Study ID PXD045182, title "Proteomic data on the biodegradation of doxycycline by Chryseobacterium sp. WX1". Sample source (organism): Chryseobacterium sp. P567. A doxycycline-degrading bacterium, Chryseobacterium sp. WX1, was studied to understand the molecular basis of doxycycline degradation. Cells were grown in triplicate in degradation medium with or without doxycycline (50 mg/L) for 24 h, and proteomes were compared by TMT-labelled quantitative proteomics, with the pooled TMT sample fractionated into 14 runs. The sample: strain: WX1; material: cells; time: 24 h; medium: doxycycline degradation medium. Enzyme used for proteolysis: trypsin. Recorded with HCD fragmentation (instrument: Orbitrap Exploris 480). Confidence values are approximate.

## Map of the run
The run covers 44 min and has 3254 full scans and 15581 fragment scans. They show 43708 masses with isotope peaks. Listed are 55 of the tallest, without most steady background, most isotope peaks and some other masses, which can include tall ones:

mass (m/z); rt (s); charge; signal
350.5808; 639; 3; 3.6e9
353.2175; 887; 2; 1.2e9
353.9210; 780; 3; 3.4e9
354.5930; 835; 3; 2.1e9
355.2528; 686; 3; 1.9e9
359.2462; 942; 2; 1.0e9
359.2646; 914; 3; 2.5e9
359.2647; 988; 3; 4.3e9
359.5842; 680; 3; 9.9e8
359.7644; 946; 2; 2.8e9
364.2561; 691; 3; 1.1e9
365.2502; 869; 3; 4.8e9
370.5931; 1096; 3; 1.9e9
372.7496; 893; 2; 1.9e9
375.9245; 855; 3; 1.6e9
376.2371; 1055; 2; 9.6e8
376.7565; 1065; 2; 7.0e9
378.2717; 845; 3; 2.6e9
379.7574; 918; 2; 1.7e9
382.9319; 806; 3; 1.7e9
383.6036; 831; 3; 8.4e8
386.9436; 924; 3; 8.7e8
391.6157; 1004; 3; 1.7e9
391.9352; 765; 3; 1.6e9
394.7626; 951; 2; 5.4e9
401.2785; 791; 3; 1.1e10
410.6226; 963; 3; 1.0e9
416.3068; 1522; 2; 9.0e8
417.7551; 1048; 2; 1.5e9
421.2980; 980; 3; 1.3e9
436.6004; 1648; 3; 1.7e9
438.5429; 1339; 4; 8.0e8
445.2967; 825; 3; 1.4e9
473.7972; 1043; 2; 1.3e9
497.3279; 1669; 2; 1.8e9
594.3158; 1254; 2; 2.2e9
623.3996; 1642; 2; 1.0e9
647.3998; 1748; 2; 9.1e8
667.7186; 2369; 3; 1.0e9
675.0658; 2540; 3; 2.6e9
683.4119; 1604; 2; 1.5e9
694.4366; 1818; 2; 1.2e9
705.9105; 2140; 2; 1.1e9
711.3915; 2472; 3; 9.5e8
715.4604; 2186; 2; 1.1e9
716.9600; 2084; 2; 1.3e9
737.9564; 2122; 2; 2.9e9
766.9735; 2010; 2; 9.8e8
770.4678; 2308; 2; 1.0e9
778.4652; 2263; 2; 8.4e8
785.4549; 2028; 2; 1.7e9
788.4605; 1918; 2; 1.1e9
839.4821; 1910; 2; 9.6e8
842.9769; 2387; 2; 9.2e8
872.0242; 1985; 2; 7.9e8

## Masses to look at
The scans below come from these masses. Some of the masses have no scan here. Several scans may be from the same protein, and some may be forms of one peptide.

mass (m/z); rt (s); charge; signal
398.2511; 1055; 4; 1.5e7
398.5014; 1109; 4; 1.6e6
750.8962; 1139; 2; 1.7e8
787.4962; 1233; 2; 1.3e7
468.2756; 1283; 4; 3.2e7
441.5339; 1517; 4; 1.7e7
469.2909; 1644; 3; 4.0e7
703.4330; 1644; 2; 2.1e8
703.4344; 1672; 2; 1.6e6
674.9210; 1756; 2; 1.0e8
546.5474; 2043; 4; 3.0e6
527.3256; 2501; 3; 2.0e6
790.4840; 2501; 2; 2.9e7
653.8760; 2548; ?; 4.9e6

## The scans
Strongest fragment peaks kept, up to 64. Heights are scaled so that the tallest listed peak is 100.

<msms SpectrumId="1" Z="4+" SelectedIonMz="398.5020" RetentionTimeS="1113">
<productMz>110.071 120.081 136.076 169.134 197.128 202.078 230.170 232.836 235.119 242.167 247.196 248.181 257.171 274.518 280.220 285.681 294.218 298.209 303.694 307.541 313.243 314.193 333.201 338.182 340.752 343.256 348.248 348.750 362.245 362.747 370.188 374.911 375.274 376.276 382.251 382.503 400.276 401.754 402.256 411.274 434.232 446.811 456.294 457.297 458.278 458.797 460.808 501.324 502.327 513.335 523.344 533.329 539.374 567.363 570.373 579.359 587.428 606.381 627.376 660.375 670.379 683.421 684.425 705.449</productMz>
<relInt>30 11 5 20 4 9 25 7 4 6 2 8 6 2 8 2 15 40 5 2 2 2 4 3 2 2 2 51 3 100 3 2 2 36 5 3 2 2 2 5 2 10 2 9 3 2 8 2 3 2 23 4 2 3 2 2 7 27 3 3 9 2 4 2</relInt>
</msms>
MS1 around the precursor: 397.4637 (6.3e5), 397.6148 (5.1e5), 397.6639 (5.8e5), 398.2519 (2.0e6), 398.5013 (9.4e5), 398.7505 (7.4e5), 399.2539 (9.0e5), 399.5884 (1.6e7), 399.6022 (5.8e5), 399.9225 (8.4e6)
Suggested sequence: (tmt)-K(tmt)HPVM(ox)FK(tmt) picked at isotope +1
Confidence in the match: 0.98
Could also be: none
Peak assignments:
- imm(H), 110.071
- imm(F), 120.081
- int PV-CO, 169.134
- int PV, 197.128
- whole tag, 230.170
- int HP, 235.119
- b(2)+++, 242.167
- b(3)+++, 274.518
- b(1)++, 294.218
- b(4)+++, 307.541
- b(2)++, 362.747
- y(1)+, 376.276
- precursor-CH4SO++++, 382.251
- precursor-CH4SO++++ 13C, 382.503
- b(3)++, 411.274
- b(4)++, 460.808
- y(2)+, 523.344
- b(1)+, 587.428
- y(3)-CH4SO+, 606.381
- y(3)+, 670.379
- y(4)-CH4SO+, 705.449

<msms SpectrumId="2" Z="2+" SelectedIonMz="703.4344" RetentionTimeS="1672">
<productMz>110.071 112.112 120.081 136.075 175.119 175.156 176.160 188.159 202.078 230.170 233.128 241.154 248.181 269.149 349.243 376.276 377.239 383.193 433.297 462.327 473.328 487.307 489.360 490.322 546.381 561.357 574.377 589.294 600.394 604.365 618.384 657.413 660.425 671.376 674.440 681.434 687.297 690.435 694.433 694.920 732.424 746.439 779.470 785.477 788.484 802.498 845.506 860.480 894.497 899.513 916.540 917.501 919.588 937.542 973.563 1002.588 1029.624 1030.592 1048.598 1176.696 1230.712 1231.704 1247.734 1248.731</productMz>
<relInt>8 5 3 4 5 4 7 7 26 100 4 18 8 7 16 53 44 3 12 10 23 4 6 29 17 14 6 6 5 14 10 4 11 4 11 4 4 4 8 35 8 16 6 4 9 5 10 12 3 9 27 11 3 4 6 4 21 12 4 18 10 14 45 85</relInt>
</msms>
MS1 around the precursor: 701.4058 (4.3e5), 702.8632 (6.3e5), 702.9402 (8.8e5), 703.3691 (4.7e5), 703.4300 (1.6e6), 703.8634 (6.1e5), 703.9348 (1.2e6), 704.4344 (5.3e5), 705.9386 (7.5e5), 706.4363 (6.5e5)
Suggested sequence: (tmt)-FIQQVQGK(tmt)
Confidence in the match: 0.99
Could also be: none
Peak assignments:
- imm(F), 120.081
- whole tag, 230.170
- a(1)+, 349.243
- y(1)+, 376.276
- b(1)+, 377.239
- y(2)+, 433.297
- a(2)+, 462.327
- b(2)+, 490.322
- y(3)+, 561.357
- b(3)+, 618.384
- y(4)+, 660.425
- precursor-H2O++, 694.433
- precursor-NH3++, 694.920
- b(4)+, 746.439
- y(5)+, 788.484
- b(5)+, 845.506
- y(6)-NH3+, 899.513
- y(6)+, 916.540
- b(6)+, 973.563
- a(7)+, 1002.588
- y(7)+, 1029.624
- b(7)+, 1030.592

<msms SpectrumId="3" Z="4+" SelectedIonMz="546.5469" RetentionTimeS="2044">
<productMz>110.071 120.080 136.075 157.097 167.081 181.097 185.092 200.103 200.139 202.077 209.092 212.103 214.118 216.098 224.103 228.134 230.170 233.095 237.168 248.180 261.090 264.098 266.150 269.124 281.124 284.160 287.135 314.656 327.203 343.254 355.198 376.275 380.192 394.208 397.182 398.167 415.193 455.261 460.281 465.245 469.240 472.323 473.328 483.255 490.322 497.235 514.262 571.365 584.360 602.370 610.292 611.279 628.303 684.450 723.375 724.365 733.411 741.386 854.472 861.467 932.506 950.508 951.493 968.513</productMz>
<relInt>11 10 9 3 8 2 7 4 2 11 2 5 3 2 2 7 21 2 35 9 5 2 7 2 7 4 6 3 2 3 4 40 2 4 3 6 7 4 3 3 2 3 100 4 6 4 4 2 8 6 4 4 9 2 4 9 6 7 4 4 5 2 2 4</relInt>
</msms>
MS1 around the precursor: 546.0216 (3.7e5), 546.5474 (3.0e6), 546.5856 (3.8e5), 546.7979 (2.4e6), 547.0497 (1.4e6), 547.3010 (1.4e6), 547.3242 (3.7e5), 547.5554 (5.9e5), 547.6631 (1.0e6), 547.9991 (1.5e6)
Suggested sequence: QSAQVNLLNPSVAGAMEPK(tmt)
Confidence in the match: 0.65
Could also be: QSAQVNILNPSVAGAMEPK(tmt) (0.30)
Peak assignments for the first candidate:
- int PS-CO, 157.097
- int PS-H2O, 167.081
- int PS, 185.092
- int AQ, 200.103
- int QV-CO, 200.139
- int NP, 212.103
- int VN, 214.118
- b(2)+, 216.098
- int QV, 228.134
- whole tag, 230.170
- int ME-CO, 233.095
- y(2)++, 237.168
- int ME, 261.090
- int PSV-H2O, 266.150
- b(3)-H2O+, 269.124
- int PSV, 284.160
- b(3)+, 287.135
- int VNL, 327.203
- int PSVA, 355.198
- y(1)+, 376.275
- b(4)-H2O+, 397.182
- b(4)-NH3+, 398.167
- b(4)+, 415.193
- int QVNL, 455.261
- y(2)+, 473.328
- int PSVAGA, 483.255
- b(5)-NH3+, 497.235
- b(5)+, 514.262
- y(3)-H2O+, 584.360
- y(3)+, 602.370
- b(6)-H2O+, 610.292
- b(6)-NH3+, 611.279
- b(6)+, 628.303
- b(7)-H2O+, 723.375
- b(7)-NH3+, 724.365
- y(4)+, 733.411
- b(7)+, 741.386
- b(8)+, 854.472
- y(6)+, 861.467
- y(7)+, 932.506
- b(9)-H2O+, 950.508
- b(9)-NH3+, 951.493
- b(9)+, 968.513

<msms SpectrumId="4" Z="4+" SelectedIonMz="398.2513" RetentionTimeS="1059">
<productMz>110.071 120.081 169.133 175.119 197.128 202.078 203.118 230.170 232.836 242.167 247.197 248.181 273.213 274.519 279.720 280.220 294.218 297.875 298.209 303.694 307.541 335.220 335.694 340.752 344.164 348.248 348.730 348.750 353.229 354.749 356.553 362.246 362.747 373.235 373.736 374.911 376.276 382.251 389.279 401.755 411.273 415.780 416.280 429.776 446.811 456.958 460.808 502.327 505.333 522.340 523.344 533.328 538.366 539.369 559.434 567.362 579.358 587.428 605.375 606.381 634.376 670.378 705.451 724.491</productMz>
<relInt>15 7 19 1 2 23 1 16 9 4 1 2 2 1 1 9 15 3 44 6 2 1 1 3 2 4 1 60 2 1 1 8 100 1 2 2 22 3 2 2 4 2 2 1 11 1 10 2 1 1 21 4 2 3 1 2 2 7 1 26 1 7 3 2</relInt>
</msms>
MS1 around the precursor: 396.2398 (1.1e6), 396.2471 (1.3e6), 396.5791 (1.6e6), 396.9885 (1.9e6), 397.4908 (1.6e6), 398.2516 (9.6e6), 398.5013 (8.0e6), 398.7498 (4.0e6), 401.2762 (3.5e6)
Suggested sequence: (tmt)-K(tmt)HPVM(ox)FK(tmt)
Confidence in the match: 0.98
Could also be: none
Peak assignments:
- imm(H), 110.071
- imm(F), 120.081
- int PV-CO, 169.133
- int PV, 197.128
- whole tag, 230.170
- b(2)+++, 242.167
- b(3)+++, 274.519
- b(1)++, 294.218
- y(3)-CH4SO++, 303.694
- b(4)+++, 307.541
- y(3)++, 335.694
- int PVM(ox), 344.164
- b(5)+++, 356.553
- b(2)++, 362.747
- y(1)+, 376.276
- precursor-CH4SO++++, 382.251
- b(3)++, 411.273
- b(4)++, 460.808
- y(2)-H2O+, 505.333
- y(2)+, 523.344
- a(1)+, 559.434
- b(1)+, 587.428
- y(3)-CH4SO+, 606.381
- y(3)+, 670.378
- y(4)-CH4SO+, 705.451
- b(2)+, 724.491

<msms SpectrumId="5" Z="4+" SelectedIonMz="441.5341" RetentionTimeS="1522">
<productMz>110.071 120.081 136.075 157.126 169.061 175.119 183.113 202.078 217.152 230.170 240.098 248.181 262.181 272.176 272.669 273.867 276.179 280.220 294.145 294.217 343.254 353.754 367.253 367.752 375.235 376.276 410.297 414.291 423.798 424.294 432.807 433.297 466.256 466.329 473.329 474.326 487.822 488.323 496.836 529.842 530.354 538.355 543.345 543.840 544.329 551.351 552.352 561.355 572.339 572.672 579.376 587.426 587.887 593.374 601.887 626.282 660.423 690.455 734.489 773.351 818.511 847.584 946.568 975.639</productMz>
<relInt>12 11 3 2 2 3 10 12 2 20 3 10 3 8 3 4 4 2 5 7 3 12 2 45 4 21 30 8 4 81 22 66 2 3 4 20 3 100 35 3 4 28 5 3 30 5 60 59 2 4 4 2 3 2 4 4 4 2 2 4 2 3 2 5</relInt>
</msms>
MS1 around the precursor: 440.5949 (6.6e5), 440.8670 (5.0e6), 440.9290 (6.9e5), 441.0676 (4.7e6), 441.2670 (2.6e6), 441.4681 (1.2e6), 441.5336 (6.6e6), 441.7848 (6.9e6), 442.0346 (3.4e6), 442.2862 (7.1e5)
Relative to scan 2, this peptide measures about 357.25 Da heavier. Shared peaks include scan 2's y(1)+, y(2)+, y(3)+ and y(4)+. Moved by the same mass: that scan's b(1)+ to 734.489 (b(2)+ here), b(2)+ to 847.584 (b(3)+ here), b(3)+ to 975.639 (b(4)+ here).
Suggested sequence: (tmt)-K(tmt)FIQQVQGK(tmt)
Confidence in the match: 0.99
Could also be: none
Peak assignments:
- imm(F), 120.081
- y(2)++, 217.152
- whole tag, 230.170
- y(3)-NH3++, 272.669
- b(1)++, 294.217
- b(2)++, 367.752
- y(1)+, 376.276
- b(3)++, 424.294
- y(2)+, 433.297
- b(4)++, 488.323
- b(5)-H2O++, 543.345
- b(5)-NH3++, 543.840
- y(3)-NH3+, 544.329
- b(5)++, 552.352
- y(3)+, 561.355
- b(1)+, 587.426
- b(6)-NH3++, 593.374
- b(6)++, 601.887
- y(4)+, 660.423
- b(2)+, 734.489
- b(3)+, 847.584
- b(4)+, 975.639

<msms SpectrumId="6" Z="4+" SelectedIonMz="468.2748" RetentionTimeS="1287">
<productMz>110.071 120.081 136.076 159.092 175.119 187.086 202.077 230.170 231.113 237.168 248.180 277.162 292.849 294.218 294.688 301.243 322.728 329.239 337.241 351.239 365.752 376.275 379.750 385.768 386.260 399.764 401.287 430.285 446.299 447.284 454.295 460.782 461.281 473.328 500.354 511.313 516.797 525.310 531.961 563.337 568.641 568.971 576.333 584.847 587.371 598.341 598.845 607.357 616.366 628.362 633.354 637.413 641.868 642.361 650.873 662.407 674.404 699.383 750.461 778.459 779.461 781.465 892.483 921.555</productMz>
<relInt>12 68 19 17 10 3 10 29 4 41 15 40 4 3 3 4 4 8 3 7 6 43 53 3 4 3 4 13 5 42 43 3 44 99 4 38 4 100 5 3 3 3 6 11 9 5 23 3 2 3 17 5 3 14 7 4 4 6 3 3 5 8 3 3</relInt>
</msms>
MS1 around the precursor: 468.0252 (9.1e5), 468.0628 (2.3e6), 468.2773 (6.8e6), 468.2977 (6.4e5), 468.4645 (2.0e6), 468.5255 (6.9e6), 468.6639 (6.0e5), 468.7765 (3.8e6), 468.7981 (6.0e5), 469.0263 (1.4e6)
Suggested sequence: (tmt)-K(tmt)GNYQFSNPK(tmt)
Confidence in the match: 0.99
Could also be: none
Peak assignments:
- imm(F), 120.081
- imm(Y), 136.076
- whole tag, 230.170
- y(2)++, 237.168
- b(1)++, 294.218
- b(2)++, 322.728
- y(1)+, 376.275
- b(3)++, 379.750
- b(4)++, 461.281
- y(2)+, 473.328
- b(5)-NH3++, 516.797
- b(5)++, 525.310
- y(3)+, 587.371
- b(6)++, 598.845
- b(7)-H2O++, 633.354
- b(7)++, 642.361
- y(4)+, 674.404
- b(8)++, 699.383
- b(4)+, 921.555

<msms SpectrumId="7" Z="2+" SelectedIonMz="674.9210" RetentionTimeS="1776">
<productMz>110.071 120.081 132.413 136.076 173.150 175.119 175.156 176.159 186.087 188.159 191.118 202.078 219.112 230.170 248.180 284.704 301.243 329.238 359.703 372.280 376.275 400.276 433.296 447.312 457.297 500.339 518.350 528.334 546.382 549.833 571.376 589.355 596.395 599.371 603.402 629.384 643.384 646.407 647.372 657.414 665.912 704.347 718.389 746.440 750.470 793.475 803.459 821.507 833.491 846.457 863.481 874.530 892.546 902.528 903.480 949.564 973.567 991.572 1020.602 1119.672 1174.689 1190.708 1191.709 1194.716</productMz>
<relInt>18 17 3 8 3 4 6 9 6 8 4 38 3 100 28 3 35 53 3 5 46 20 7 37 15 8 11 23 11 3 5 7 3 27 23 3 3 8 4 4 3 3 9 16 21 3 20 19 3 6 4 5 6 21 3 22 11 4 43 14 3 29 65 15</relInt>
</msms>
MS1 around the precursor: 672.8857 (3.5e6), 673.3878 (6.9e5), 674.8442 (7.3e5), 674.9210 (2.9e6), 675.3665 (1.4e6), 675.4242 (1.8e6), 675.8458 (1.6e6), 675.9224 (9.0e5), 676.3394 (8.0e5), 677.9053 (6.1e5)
Suggested sequence: (tmt)-VAGAAFGVAK(tmt)
Confidence in the match: 0.99
Could also be: none
Peak assignments:
- imm(F), 120.081
- int AF-CO, 191.118
- int AF, 219.112
- whole tag, 230.170
- a(1)+, 301.243
- b(1)+, 329.238
- a(2)+, 372.280
- y(1)+, 376.275
- b(2)+, 400.276
- y(2)+, 447.312
- b(3)+, 457.297
- a(4)+, 500.339
- b(4)+, 528.334
- y(3)+, 546.382
- a(5)+, 571.376
- b(5)+, 599.371
- y(4)+, 603.402
- precursor-H2O++, 665.912
- b(6)+, 746.440
- y(5)+, 750.470
- b(7)+, 803.459
- y(6)+, 821.507
- a(8)+, 874.530
- y(7)+, 892.546
- b(8)+, 902.528
- y(8)+, 949.564
- b(9)+, 973.567
- y(9)+, 1020.602

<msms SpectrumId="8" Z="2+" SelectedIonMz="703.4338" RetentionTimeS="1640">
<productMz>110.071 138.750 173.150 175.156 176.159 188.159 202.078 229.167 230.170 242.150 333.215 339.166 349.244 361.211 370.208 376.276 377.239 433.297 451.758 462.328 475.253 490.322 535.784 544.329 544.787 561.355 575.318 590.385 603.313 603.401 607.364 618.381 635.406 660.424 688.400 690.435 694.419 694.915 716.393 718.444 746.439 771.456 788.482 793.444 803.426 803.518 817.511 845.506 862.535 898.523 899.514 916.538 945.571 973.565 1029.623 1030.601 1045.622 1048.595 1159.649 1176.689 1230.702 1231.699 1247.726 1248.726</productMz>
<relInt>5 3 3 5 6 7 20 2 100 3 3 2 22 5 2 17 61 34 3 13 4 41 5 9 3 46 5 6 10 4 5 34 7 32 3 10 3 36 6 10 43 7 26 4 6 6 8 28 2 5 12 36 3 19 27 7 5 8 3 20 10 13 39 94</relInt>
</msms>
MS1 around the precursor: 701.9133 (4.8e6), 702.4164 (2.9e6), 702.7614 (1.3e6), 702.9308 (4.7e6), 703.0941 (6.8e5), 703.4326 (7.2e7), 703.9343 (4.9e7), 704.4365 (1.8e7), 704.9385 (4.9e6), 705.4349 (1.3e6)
Same precursor as scan 2. Recurring here: scan 2's b(6)+, y(1)+, y(2)+, y(3)+, y(4)+, y(5)+, y(6)+ and y(7)+.
Suggested sequence: (tmt)-FIQQVQGK(tmt)
Confidence in the match: 0.99
Could also be: none
Peak assignments:
- whole tag, 230.170
- int IQ, 242.150
- a(1)+, 349.244
- int IQQ, 370.208
- y(1)+, 376.276
- b(1)+, 377.239
- y(2)+, 433.297
- a(2)+, 462.328
- b(2)+, 490.322
- y(3)-NH3+, 544.329
- y(3)+, 561.355
- a(3)+, 590.385
- b(3)+, 618.381
- y(4)+, 660.424
- precursor-H2O++, 694.419
- precursor-NH3++, 694.915
- a(4)+, 718.444
- b(4)+, 746.439
- y(5)-NH3+, 771.456
- y(5)+, 788.482
- a(5)+, 817.511
- b(5)+, 845.506
- y(6)-NH3+, 899.514
- y(6)+, 916.538
- a(6)+, 945.571
- b(6)+, 973.565
- y(7)+, 1029.623

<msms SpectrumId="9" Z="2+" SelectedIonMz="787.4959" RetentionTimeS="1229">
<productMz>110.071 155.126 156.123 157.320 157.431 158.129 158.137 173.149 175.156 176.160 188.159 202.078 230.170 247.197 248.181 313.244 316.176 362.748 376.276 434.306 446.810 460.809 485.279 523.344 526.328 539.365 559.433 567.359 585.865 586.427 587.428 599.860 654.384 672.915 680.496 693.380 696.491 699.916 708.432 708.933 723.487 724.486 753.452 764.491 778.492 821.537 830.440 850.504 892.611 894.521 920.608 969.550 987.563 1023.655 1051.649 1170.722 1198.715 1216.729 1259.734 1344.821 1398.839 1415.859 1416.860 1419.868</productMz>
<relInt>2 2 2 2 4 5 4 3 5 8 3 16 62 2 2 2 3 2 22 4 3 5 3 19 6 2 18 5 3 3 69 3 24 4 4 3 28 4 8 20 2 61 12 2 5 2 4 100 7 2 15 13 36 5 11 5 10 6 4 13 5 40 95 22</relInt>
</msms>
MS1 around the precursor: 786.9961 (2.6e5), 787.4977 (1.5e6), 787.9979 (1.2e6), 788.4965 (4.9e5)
Against scan 4, the neutral mass is about 16.00 Da lighter. Recurring here: that scan's b(1)+, b(2)+, b(4)++, y(1)+ and y(2)+. Shifted by that mass: that scan's y(3)+ to 654.384.
Suggested sequence: (tmt)-K(tmt)HPVMFK(tmt)
Confidence in the match: 0.99
Could also be: none
Peak assignments:
- imm(H), 110.071
- whole tag, 230.170
- y(1)+, 376.276
- b(4)++, 460.809
- y(2)+, 523.344
- b(5)++, 526.328
- a(1)+, 559.433
- b(1)+, 587.428
- b(6)++, 599.860
- y(3)+, 654.384
- a(2)+, 696.491
- b(2)+, 724.486
- y(4)+, 753.452
- precursor-H2O++, 778.492
- b(3)+, 821.537
- y(5)+, 850.504
- a(4)+, 892.611
- b(4)+, 920.608
- y(6)+, 987.563
- a(5)+, 1023.655
- b(5)+, 1051.649
- a(6)+, 1170.722
- b(6)+, 1198.715

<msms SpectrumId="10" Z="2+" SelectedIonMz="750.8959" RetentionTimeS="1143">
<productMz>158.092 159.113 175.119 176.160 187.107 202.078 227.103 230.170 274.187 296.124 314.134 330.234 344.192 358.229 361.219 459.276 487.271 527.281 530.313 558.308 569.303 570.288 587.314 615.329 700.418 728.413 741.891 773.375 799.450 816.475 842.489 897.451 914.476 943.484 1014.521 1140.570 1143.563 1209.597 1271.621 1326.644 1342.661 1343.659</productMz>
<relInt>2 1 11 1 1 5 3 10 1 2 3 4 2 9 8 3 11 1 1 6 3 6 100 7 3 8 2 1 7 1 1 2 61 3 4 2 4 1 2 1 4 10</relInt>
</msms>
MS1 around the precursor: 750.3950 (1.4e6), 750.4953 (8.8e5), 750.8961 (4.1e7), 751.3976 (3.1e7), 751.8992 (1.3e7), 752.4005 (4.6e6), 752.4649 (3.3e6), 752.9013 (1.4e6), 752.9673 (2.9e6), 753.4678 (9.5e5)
Suggested sequence: (tmt)-QEAGLADPESVR
Confidence in the match: 0.99
Could also be: none
Peak assignments:
- y(1)-NH3+, 158.092
- int SV-CO, 159.113
- y(1)+, 175.119
- int SV, 187.107
- int PE, 227.103
- whole tag, 230.170
- y(2)+, 274.187
- int PES-H2O, 296.124
- int PES, 314.134
- a(1)+, 330.234
- y(3)-NH3+, 344.192
- b(1)+, 358.229
- y(3)+, 361.219
- a(2)+, 459.276
- b(2)+, 487.271
- a(3)+, 530.313
- b(3)+, 558.308
- y(5)-H2O+, 569.303
- y(5)-NH3+, 570.288
- y(5)+, 587.314
- b(4)+, 615.329
- a(5)+, 700.418
- b(5)+, 728.413
- precursor-H2O++, 741.891
- y(7)+, 773.375
- b(6)+, 799.450
- b(7)-NH3+, 897.451
- b(7)+, 914.476
- y(9)+, 943.484
- y(10)+, 1014.521
- b(9)+, 1140.570
- y(11)+, 1143.563
- b(10)-H2O+, 1209.597

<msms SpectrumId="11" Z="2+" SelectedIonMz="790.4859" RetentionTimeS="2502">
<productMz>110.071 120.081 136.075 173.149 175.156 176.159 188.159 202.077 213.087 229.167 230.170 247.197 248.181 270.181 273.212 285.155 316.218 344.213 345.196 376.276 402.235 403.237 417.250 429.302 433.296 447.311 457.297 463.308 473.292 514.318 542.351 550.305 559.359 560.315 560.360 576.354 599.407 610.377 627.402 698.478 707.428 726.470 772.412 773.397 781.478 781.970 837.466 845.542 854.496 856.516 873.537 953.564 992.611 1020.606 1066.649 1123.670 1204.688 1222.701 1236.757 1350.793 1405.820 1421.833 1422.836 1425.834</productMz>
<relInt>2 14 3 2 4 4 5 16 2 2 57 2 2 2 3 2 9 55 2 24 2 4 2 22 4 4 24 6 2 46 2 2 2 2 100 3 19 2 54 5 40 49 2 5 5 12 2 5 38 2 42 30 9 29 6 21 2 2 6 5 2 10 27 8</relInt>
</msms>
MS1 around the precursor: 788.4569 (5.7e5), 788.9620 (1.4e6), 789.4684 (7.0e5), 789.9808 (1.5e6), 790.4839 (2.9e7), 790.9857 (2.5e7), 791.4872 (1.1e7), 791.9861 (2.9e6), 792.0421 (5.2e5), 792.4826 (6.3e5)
Suggested sequence: (tmt)-NLGIVFFPSK(tmt)
Confidence in the match: 0.99
Could also be: none
Peak assignments:
- imm(F), 120.081
- whole tag, 230.170
- int GIV, 270.181
- a(1)+, 316.218
- b(1)+, 344.213
- y(1)+, 376.276
- int GIVF, 417.250
- a(2)+, 429.302
- b(2)+, 457.297
- y(2)+, 463.308
- b(3)+, 514.318
- y(3)-H2O+, 542.351
- y(3)+, 560.360
- a(4)+, 599.407
- b(4)-NH3+, 610.377
- b(4)+, 627.402
- a(5)+, 698.478
- y(4)+, 707.428
- b(5)+, 726.470
- precursor-H2O++, 781.478
- precursor-NH3++, 781.970
- y(5)-NH3+, 837.466
- a(6)+, 845.542
- y(5)+, 854.496
- b(6)-NH3+, 856.516
- b(6)+, 873.537
- y(6)+, 953.564
- a(7)+, 992.611
- b(7)+, 1020.606
- y(7)+, 1066.649
- y(8)+, 1123.670
- b(9)+, 1204.688
- y(9)+, 1236.757

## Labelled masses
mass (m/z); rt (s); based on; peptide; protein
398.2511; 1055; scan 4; (tmt)-K(tmt)HPVM(ox)FK(tmt); Periplasmic chaperone PpiD (A0A411DP82)
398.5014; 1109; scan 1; (tmt)-K(tmt)HPVM(ox)FK(tmt) picked at isotope +1; Periplasmic chaperone PpiD (A0A411DP82)
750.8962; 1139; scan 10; (tmt)-QEAGLADPESVR; Periplasmic chaperone PpiD (A0A411DP82)
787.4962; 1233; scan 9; (tmt)-K(tmt)HPVMFK(tmt); Periplasmic chaperone PpiD (A0A411DP82)
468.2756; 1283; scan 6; (tmt)-K(tmt)GNYQFSNPK(tmt); Periplasmic chaperone PpiD (A0A411DP82)
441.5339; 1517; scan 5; (tmt)-K(tmt)FIQQVQGK(tmt); Periplasmic chaperone PpiD (A0A411DP82)
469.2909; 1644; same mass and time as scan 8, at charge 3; (tmt)-FIQQVQGK(tmt); Periplasmic chaperone PpiD (A0A411DP82)
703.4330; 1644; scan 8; (tmt)-FIQQVQGK(tmt); Periplasmic chaperone PpiD (A0A411DP82)
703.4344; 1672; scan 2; (tmt)-FIQQVQGK(tmt); Periplasmic chaperone PpiD (A0A411DP82)
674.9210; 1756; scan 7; (tmt)-VAGAAFGVAK(tmt); Periplasmic chaperone PpiD (A0A411DP82)
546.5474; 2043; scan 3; QSAQVNLLNPSVAGAMEPK(tmt) (I or L uncertain); Periplasmic chaperone PpiD (A0A411DP82)
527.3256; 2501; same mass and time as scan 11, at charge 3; (tmt)-NLGIVFFPSK(tmt); Periplasmic chaperone PpiD (A0A411DP82)
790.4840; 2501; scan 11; (tmt)-NLGIVFFPSK(tmt); Periplasmic chaperone PpiD (A0A411DP82)
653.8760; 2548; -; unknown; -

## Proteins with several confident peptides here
- Scans 1, 2, 3, 4, 5, 6, 7, 8, 9, 10 and 11: 8 peptides of Periplasmic chaperone PpiD (EU348_13335, A0A411DP82, Chryseobacterium indologenes). These scans cover residues 226-232, 238-247, 481-489, 500-509, 563-574 and 614-642 of its 717 residues.